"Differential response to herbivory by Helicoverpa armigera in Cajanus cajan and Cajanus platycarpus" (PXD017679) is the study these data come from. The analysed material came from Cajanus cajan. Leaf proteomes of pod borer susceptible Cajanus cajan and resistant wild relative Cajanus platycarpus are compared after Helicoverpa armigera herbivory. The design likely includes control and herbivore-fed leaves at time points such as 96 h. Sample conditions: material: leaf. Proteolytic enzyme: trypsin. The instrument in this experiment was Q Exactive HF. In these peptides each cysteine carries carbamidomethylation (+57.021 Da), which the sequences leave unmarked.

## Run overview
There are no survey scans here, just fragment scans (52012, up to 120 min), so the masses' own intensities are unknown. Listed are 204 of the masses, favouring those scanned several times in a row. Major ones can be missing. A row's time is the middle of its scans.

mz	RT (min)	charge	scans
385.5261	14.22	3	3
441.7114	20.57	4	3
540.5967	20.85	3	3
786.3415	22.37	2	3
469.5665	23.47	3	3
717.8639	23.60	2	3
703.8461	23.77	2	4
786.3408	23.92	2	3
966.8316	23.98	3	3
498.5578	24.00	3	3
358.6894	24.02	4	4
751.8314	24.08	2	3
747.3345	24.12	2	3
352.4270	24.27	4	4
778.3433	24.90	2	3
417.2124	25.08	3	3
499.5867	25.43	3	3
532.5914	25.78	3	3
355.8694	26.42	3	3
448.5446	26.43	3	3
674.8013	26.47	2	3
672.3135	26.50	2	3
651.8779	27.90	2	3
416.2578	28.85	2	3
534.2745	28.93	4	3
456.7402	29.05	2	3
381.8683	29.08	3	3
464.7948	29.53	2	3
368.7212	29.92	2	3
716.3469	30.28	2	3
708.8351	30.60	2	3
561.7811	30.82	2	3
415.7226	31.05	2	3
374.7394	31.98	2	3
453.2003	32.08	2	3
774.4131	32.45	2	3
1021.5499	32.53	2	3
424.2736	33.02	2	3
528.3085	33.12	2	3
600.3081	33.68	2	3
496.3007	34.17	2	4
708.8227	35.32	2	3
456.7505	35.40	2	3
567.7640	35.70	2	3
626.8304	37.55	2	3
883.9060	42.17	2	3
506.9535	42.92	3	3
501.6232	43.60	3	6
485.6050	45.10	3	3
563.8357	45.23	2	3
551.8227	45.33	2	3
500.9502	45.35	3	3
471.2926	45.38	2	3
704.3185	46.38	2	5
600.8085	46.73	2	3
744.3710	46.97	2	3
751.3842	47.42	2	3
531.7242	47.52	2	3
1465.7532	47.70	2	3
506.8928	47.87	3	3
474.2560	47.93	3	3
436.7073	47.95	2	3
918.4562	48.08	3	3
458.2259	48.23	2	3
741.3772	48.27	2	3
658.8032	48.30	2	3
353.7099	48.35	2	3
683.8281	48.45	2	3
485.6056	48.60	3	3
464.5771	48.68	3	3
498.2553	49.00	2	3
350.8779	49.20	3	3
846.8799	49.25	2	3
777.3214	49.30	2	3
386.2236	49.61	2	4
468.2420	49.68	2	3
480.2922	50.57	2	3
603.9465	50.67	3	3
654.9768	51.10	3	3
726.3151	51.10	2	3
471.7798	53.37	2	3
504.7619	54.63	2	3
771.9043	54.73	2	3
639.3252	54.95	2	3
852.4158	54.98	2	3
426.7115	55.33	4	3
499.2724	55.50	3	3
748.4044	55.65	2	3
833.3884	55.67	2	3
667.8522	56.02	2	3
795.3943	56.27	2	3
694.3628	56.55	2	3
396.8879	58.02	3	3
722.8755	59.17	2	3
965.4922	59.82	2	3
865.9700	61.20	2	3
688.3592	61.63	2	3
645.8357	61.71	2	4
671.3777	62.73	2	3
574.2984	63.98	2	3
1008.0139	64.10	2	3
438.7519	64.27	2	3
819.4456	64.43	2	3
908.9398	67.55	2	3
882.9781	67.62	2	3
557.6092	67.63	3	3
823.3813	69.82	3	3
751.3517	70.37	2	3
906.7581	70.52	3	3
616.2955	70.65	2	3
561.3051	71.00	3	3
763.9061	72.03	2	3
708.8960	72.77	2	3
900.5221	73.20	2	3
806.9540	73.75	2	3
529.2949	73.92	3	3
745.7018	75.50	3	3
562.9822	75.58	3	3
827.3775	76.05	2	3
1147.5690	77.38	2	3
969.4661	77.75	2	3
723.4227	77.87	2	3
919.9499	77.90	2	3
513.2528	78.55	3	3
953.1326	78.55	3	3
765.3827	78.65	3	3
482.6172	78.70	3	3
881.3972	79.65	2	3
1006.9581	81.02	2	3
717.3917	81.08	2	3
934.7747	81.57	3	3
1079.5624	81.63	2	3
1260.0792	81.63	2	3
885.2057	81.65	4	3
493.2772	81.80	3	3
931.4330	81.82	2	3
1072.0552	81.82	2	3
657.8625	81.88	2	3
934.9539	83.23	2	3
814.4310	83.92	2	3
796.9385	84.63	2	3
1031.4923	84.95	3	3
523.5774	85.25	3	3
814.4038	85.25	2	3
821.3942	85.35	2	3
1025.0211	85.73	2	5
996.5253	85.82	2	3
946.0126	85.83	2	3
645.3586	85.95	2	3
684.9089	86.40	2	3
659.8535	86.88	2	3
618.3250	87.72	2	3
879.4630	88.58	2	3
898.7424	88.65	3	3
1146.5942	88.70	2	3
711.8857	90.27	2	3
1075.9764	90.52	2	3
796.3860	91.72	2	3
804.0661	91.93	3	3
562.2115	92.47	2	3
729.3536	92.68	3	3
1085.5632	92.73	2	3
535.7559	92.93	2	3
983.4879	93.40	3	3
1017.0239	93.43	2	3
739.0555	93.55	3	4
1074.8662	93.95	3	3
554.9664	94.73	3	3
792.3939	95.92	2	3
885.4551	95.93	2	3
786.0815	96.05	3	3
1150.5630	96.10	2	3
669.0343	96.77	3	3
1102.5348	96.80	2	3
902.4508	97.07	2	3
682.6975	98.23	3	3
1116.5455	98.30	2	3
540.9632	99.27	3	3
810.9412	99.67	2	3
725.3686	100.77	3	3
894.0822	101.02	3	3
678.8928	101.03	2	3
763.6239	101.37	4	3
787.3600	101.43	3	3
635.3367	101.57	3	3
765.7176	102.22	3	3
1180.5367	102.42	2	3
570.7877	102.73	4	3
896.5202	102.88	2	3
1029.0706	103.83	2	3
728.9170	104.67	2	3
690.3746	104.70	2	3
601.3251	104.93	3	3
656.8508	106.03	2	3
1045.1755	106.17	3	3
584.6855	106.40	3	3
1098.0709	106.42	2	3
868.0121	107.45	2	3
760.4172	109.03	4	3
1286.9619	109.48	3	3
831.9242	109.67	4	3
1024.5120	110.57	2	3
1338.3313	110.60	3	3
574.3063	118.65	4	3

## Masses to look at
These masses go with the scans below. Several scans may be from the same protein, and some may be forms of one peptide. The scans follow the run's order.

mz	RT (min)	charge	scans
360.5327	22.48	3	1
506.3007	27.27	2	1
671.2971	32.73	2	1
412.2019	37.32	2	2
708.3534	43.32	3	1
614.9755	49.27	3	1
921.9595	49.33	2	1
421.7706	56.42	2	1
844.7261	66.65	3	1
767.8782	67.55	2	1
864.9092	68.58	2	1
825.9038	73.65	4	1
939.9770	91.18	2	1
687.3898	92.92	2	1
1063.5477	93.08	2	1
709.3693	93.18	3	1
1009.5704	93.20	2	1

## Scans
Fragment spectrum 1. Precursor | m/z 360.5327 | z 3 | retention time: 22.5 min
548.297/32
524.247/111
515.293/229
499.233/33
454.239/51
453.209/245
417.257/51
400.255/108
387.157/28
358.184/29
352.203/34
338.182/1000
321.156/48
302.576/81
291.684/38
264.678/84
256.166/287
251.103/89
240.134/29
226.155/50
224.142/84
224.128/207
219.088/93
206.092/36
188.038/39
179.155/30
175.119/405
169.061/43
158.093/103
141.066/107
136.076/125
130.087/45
Annotation: y1 +R 175.119, y2 +Y 338.182, y3 +D 453.209, y4 +A 524.247, y1-17 158.093, y2-17 321.156, imm(Y) 136.076
Call: KKEGLADYR
Estimated confidence: highly likely, 85%
Also possible: something unlisted [less likely, 15%]

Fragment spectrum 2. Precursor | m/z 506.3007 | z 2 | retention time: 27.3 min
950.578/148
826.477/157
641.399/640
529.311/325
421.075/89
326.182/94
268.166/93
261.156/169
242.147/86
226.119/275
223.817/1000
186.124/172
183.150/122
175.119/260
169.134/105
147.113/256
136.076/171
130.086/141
Annotation: y1 +K 147.113, y2 +N 261.156, y6 641.399, y8 +AN 826.477, b2 +GK 186.124, y1-17 130.086, b5-17^2 226.119, PGL internal 268.166
Call: GKANPGLLNK
Estimated confidence: highly likely, 90%

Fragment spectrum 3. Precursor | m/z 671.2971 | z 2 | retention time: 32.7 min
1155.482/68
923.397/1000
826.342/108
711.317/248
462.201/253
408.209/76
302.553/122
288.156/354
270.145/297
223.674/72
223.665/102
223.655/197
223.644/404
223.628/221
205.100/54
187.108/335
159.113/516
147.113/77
Annotation: y1 +K 147.113, y4 +SSS 408.209, y7 +STD 711.317, y8 +D 826.342, y9 +P 923.397, y9^2 462.201, y11 +TM 1155.482, b2 +SV 187.108, b3 +T 288.156, b3-18 270.145, a2 159.113
Call: SVTMPDSTDSSSK
Estimated confidence: almost certain, 99%

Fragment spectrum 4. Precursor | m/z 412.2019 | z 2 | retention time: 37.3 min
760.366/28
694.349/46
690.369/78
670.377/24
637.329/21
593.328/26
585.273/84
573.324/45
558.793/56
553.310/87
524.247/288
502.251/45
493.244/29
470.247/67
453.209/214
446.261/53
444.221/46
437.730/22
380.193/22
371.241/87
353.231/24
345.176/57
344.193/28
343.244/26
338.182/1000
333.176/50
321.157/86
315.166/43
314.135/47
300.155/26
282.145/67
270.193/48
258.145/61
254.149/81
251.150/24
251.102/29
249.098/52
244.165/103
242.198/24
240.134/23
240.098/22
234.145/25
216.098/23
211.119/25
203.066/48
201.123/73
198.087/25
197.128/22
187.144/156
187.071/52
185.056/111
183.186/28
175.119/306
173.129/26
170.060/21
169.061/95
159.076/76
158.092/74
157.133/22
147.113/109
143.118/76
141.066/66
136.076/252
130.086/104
Compared with scan 1, this peptide measures about 256.19 Da lighter. Shared peaks include that scan's y1, y2, y3 and y4.
Annotation: y1 +R 175.119, y2 +Y 338.182, y3 +D 453.209, y4 +A 524.247, y5 +L 637.329, y6 +G 694.349, b2 +EG 187.071, b3 +L 300.155, y1-17 158.092, y2-17 321.157, b2-18 169.061, b3-18 282.145, a2 159.076, imm(Y) 136.076
Call: EGLADYR
Estimated confidence: almost certain, 99%

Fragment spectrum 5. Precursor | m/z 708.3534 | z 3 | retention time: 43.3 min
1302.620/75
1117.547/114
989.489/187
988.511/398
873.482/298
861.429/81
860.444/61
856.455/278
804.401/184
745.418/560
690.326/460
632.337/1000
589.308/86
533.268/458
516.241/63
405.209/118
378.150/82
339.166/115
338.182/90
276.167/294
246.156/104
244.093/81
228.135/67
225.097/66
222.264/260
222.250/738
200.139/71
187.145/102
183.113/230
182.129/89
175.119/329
Annotation: y1 +R 175.119, y2 +T 276.167, y3 +E 405.209, y4 +Q 533.268, y5 +V 632.337, y6 +I 745.418, y7 +Q 873.482, y8 +D 988.511, y9 +E 1117.547, y11 +GQ 1302.620, b2 +QV 228.135, y4-17 516.241, y7-17 856.455, b3-18 338.182, b3-17 339.166, b5-17 589.308, b7-17 804.401, b8-18 860.444, b8-17 861.429, b9-17 989.489, a2 200.139, HS internal 225.097, DQ internal 244.093
Call: QVQLHSQGQEDQIVQETR
Estimated confidence: almost certain, 99%

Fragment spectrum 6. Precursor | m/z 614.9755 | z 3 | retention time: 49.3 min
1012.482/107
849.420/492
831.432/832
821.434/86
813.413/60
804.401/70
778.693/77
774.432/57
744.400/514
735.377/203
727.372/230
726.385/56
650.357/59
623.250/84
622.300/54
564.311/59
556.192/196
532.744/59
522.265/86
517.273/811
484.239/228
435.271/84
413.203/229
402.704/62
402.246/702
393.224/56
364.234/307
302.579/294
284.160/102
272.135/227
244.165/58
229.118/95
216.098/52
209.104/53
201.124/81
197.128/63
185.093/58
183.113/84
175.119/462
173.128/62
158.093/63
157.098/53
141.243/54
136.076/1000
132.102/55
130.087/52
Annotation: y1 +R 175.119, y3 +LN 402.246, y4 +D 517.273, y6 +QV 744.400, y7 +S 831.432, b3 +LLH 364.234, b4 +A 435.271, b5 +E 564.311, b7 +NG 735.377, b8 +N 849.420, b9 +Y 1012.482, y1-17 158.093, y2-17 272.135, y6-18 726.385, y6-17 727.372, y7-18 813.413, DL-28 internal 201.124, HA internal 209.104, SQ internal 216.098, DL internal 229.118, imm(Y) 136.076
Call: LLHAENGNYSQVDLNR
Estimated confidence: almost certain, 99%

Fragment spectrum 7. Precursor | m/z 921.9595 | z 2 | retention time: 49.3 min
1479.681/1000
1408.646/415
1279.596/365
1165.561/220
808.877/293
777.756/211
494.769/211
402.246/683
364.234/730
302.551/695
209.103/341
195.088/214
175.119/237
The same neutral mass as scan 6, at another charge and at about the same time. The peaks in common include scan 6's b3, y1 and y3.
Annotation: y1 +R 175.119, y3 +LN 402.246, y10 1165.561, y11 +N 1279.596, y12 +E 1408.646, y13 +A 1479.681, y14^2 +H 808.877, b3 +LLH 364.234, HA internal 209.103
Call: LLHAENGNYSQVDLNR
Estimated confidence: highly likely, 90%

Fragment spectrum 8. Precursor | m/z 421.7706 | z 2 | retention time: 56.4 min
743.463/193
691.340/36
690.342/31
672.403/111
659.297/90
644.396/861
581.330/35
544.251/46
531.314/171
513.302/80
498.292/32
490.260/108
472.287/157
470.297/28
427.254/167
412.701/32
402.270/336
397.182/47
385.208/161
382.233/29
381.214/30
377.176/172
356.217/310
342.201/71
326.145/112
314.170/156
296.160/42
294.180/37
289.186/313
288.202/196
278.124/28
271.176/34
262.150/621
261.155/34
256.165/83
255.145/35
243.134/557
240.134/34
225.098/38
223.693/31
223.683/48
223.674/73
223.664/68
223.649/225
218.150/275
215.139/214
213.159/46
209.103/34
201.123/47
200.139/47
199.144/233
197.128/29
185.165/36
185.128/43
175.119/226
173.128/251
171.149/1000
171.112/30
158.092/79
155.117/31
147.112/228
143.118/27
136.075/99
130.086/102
Annotation: y1 +K 147.112, y2 +A 218.150, y3 +A 289.186, y4 +L 402.270, y5 +E 531.314, y6 +L 644.396, y7 +V 743.463, b2 +VV 199.144, y1-17 130.086, y2-18 200.139, y2-17 201.123, y3-18 271.176, y5-18 513.302, a2 171.149, LA internal 185.128, VL-28 internal 185.165, VL internal 213.159, LE-28 internal 215.139, LE internal 243.134, LAA internal 256.165, ELA-18 internal 296.160, ELA internal 314.170, VLE internal 342.201, LEL internal 356.217, ELAA internal 385.208, LELA internal 427.254
Call: VVLELAAK
Estimated confidence: almost certain, 99%
Further peaks fit a co-eluting peptide: TSHAFNILDSR/3 at m/z 420.88, with y1 175.119, y2 262.150, b3 326.145, y3 377.176, b4 397.182, y4 490.260, b5 544.251

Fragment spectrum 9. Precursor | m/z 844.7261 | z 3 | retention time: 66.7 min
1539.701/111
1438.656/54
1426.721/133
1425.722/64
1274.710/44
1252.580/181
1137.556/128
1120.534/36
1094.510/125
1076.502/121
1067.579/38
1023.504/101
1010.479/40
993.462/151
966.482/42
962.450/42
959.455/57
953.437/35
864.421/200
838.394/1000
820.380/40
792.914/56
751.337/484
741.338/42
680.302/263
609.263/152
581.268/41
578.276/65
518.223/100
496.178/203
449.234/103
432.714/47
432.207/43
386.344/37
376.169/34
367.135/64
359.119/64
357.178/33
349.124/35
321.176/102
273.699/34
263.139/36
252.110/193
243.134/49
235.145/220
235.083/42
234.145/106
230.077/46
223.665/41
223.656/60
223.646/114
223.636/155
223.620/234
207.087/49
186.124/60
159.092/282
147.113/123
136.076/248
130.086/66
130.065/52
Annotation: y1 +K 147.113, y2 +S 234.145, y3 +S 321.176, y4 +Q 449.234, y5 +E 578.276, y6 +Y 741.338, y7 +P 838.394, y8 +K 966.482, y9 +G 1023.504, y10 +N 1137.556, y11 +D 1252.580, y12 +W 1438.656, y13 +T 1539.701, y17^2 962.450, b2 +HN 252.110, b3 +D 367.135, b4 +E 496.178, b5 +I 609.263, b6 +A 680.302, b7 +A 751.337, b7^2 376.169, b8 +L 864.421, b8^2 432.714, b9 +E 993.462, b10 +T 1094.510, y1-17 130.086, y4-17 432.207, y7-18 820.380, y10-17 1120.534, y18-17^2 1010.479, b2-17 235.083, b3-18 349.124, b10-18 1076.502, a5 581.268, GK internal 186.124, ND internal 230.077, EI internal 243.134, NDE internal 359.119, PYEQ internal 518.223, imm(Y) 136.076, imm(W) 159.092
Call: HNDEIAALETWDNGKPYEQSSK
Estimated confidence: almost certain, 99%

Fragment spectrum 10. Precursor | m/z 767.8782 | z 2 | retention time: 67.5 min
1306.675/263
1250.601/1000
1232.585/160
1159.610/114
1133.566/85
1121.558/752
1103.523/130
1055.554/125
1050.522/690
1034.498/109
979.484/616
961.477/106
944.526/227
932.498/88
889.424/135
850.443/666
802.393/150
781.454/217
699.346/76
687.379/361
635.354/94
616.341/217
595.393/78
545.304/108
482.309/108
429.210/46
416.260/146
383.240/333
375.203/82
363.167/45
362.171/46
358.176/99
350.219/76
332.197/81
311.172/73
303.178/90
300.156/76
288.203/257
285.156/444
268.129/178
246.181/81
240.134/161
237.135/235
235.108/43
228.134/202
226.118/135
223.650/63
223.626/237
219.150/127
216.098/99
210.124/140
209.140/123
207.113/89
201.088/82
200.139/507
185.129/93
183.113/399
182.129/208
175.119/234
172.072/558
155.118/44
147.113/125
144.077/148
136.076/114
Annotation: y1 +R 175.119, y2 +Q 303.178, y3 +L 416.260, y4 +E 545.304, y5 +A 616.341, y6 +A 687.379, y7 +Y 850.443, y8 +E 979.484, y9 +A 1050.522, y10 +A 1121.558, y11 +E 1250.601, b2 +NG 172.072, b3 +I 285.156, b12 1232.585, y8-18 961.477, b3-17 268.129, a2 144.077, EA internal 201.088, YA-28 internal 207.113, YA internal 235.108, GIE internal 300.156, imm(Y) 136.076
Call: NGIEAAEYAAELQR
Estimated confidence: almost certain, 99%

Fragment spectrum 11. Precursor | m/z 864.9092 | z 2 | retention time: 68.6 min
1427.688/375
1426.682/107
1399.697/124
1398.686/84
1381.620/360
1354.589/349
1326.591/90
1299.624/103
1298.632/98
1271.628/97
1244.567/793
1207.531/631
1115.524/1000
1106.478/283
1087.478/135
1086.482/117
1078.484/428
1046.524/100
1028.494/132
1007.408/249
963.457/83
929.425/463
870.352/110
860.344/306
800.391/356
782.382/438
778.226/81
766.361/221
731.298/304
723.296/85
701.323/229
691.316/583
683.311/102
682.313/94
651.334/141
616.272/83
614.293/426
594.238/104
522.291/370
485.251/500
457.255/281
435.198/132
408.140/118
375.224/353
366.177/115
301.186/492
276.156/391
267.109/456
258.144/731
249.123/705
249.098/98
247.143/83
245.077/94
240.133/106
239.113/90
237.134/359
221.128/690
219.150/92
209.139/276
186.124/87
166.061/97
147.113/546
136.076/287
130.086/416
Annotation: y1 +K 147.113, y2 +E 276.156, y3 +V 375.224, y4 +F 522.291, y5 +E 651.334, y6 +D 766.361, y7 +Y 929.425, y8 +V 1028.494, y9 +S 1115.524, y10 +E 1244.567, y11 +H 1381.620, y11^2 691.316, b2 +TF 249.123, b4 +VH 485.251, b5 +E 614.293, b6 +S 701.323, b7 +V 800.391, b8 +Y 963.457, b9 +D 1078.484, b10 +E 1207.531, b11 +F 1354.589, y1-17 130.086, y2-18 258.144, y11-18^2 682.313, b6-18 683.311, b7-18 782.382, a2 221.128, a4 457.255, a11 1326.591, VH-28 internal 209.139, FV-28 internal 219.150, VH internal 237.134, HE-28 internal 239.113, DE internal 245.077, FV internal 247.143, HE-18 internal 249.098, HE internal 267.109, VHE internal 366.177, YDE internal 408.140, imm(Y) 136.076
Call: TFVHESVYDEFVEK
Estimated confidence: almost certain, 99%

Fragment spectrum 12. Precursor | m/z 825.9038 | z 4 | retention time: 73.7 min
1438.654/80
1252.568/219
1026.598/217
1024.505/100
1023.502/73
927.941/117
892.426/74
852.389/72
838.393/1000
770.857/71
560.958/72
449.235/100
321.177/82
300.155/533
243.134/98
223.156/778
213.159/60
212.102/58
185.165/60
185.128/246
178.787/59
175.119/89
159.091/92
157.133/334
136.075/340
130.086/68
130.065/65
Against scan 9, this peptide measures about 768.43 Da heavier. The peaks in common include scan 9's y3, y4, y7, y9, y11 and y12.
Annotation: y3 +SSK 321.177, y4 +Q 449.235, y7 +PYE 838.393, y9 +GK 1023.502, y11 +DN 1252.568, y12 +W 1438.654, b2 +IA 185.128, b3 +D 300.155, y1-17 130.086, a2 157.133, LV-28 internal 185.165, LV internal 213.159, EI internal 243.134, imm(Y) 136.075, imm(W) 159.091
Call: IADLVEKHNDEIAALETWDNGKPYEQSSK
Estimated confidence: highly likely, 90%

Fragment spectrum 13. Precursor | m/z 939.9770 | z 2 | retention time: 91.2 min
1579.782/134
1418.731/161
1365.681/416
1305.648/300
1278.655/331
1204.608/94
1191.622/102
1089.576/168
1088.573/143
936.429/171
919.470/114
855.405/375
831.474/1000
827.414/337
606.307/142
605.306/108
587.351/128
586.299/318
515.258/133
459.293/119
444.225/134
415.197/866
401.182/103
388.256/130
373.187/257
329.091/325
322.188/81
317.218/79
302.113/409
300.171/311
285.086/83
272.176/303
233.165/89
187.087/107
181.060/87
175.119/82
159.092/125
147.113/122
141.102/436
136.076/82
Annotation: y1 +K 147.113, y3 +AV 317.218, y4 +A 388.256, y5 +A 459.293, y6 +Q 587.351, y8 +PF 831.474, y11 +CSL 1191.622, y12 +S 1278.655, y13 +S 1365.681, y15 +DV 1579.782, b2 +IW 300.171, b3 +D 415.197, a2 272.176, WD internal 302.113, PFQ internal 373.187, WDV internal 401.182, PFQA internal 444.225, PFQAA internal 515.258, PFQAAA internal 586.299, imm(W) 159.092
Call: IWDVSSCSLPFQAAAVK
Estimated confidence: almost certain, 99%

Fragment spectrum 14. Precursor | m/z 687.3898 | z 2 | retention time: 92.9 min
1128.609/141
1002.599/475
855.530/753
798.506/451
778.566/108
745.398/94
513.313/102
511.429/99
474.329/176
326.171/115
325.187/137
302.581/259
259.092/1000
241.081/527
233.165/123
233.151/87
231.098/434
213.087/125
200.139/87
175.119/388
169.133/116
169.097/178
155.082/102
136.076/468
Annotation: y4 474.329, y7 +PVQ 798.506, y8 +G 855.530, y9 +F 1002.599, b2 +EE 259.092, b2-18 241.081, a2 231.098, GP internal 155.082, PVQ internal 325.187
Call: EEIFGPVQTILK
Estimated confidence: highly likely, 90%

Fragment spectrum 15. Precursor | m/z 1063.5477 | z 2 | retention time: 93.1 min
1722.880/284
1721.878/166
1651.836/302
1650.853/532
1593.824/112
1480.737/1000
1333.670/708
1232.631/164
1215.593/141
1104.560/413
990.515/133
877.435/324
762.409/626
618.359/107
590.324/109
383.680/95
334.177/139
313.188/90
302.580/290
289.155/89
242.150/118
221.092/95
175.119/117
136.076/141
Annotation: y1 +R 175.119, y5 590.324, y7 +TA 762.409, y8 +D 877.435, y9 +I 990.515, y10 +N 1104.560, y11 +Q 1232.631, y12 +T 1333.670, y13 +F 1480.737, y14 +I 1593.824, y15 +G 1650.853, y16 +A 1721.878, b2 +YG 221.092, b3 +L 334.177, y11-17 1215.593, GLA internal 242.150, GLAA internal 313.188, imm(Y) 136.076, y16+i 1722.880
Call: YGLAAGIFTQNIDTANSLTR
Estimated confidence: almost certain, 99%

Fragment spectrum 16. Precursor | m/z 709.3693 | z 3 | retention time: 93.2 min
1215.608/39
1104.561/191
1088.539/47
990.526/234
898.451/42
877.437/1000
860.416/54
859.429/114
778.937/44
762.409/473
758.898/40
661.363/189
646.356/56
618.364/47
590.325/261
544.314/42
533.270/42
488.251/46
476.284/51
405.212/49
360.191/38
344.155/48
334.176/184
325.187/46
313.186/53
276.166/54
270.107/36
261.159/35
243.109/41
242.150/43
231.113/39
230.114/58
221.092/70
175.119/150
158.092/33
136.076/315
Same neutral mass as scan 15, at another charge and at about the same time. Recurring here: scan 15's b2, b3, y1, y5, y7, y8, y9 and y10.
Annotation: y1 +R 175.119, y2 +T 276.166, y4 +SL 476.284, y5 +N 590.325, y6 +A 661.363, y7 +T 762.409, y8 +D 877.437, y9 +I 990.526, y10 +N 1104.561, b2 +YG 221.092, b3 +L 334.176, b4 +A 405.212, b6 +AG 533.270, b7 +I 646.356, y1-17 158.092, y8-18 859.429, y8-17 860.416, a7 618.364, TQ internal 230.114, GLA internal 242.150, QN internal 243.109, IF internal 261.159, GLAA internal 313.186, TQN internal 344.155, imm(Y) 136.076
Call: YGLAAGIFTQNIDTANSLTR
Estimated confidence: almost certain, 99%

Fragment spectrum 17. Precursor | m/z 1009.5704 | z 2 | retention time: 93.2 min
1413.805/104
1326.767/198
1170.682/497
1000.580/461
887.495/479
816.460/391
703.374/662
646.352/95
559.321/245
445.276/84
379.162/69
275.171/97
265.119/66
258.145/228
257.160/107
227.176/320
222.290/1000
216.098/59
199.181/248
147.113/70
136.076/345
Annotation: y1 +K 147.113, y2 +Q 275.171, y4 +GI 445.276, y5 +N 559.321, y6 +S 646.352, y7 +G 703.374, y8 +L 816.460, y9 +A 887.495, y10 +L 1000.580, y12 +GI 1170.682, y14 +GV 1326.767, y15 +S 1413.805, b2 +LL 227.176, y2-18 257.160, y2-17 258.145, a2 199.181, TN internal 216.098, YT internal 265.119, YTN internal 379.162, imm(Y) 136.076
Call: LLYTNSGVGILALGSNGIQK
Estimated confidence: almost certain, 99%

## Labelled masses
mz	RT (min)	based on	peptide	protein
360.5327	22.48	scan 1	KKEGLADYR	Aspartyl/glutamyl-tRNA(Asn/Gln) amidotransferase subunit B (A0A151T3D2)
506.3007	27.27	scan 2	GKANPGLLNK	Aspartyl/glutamyl-tRNA(Asn/Gln) amidotransferase subunit B (A0A151T3D2)
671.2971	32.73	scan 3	SVTMPDSTDSSSK	Vegetative incompatibility protein HET-E-1 (A0A151U4Y0)
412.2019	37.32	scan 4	EGLADYR	Aspartyl/glutamyl-tRNA(Asn/Gln) amidotransferase subunit B (A0A151T3D2)
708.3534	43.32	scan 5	QVQLHSQGQEDQIVQETR	Aspartyl/glutamyl-tRNA(Asn/Gln) amidotransferase subunit B (A0A151T3D2)
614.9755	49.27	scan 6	LLHAENGNYSQVDLNR	Aspartyl/glutamyl-tRNA(Asn/Gln) amidotransferase subunit B (A0A151T3D2)
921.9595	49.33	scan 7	LLHAENGNYSQVDLNR	Aspartyl/glutamyl-tRNA(Asn/Gln) amidotransferase subunit B (A0A151T3D2)
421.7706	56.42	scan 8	VVLELAAK	aldehyde dehydrogenase (NAD(+)) (A0A151SJB7)
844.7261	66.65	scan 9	HNDEIAALETWDNGKPYEQSSK	aldehyde dehydrogenase (NAD(+)) (A0A151SJB7)
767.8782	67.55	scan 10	NGIEAAEYAAELQR	Aspartyl/glutamyl-tRNA(Asn/Gln) amidotransferase subunit B (A0A151T3D2)
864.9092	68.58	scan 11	TFVHESVYDEFVEK	aldehyde dehydrogenase (NAD(+)) (A0A151SJB7)
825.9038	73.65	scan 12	IADLVEKHNDEIAALETWDNGKPYEQSSK	aldehyde dehydrogenase (NAD(+)) (A0A151SJB7)
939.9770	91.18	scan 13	IWDVSSCSLPFQAAAVK	Vegetative incompatibility protein HET-E-1 (A0A151U4Y0)
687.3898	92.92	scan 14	EEIFGPVQTILK	aldehyde dehydrogenase (NAD(+)) (A0A151SJB7)
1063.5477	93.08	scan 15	YGLAAGIFTQNIDTANSLTR	aldehyde dehydrogenase (NAD(+)) (A0A151SJB7)
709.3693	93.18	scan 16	YGLAAGIFTQNIDTANSLTR	aldehyde dehydrogenase (NAD(+)) (A0A151SJB7)
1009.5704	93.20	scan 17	LLYTNSGVGILALGSNGIQK	Vegetative incompatibility protein HET-E-1 (A0A151U4Y0)

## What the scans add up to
- Scans 1, 2, 4, 5, 6, 7 and 10: 6 peptides of Aspartyl/glutamyl-tRNA(Asn/Gln) amidotransferase subunit B (KK1_016005, A0A151T3D2). These scans cover residues 8-23, 39-52, 111-128, 146-154 and 342-351 of its 361 residues.
- Scans 3, 13 and 17: 3 peptides of Vegetative incompatibility protein HET-E-1 (KK1_007057, A0A151U4Y0). These scans cover residues 388-404, 754-766 and 770-789 of its 1129 residues.
- Scans 8, 9, 11, 12, 14, 15 and 16: 6 peptides of aldehyde dehydrogenase (NAD(+)) (KK1_001087, A0A151SJB7). These scans cover residues 126-154, 287-294, 343-356, 433-444 and 460-479 of its 536 residues.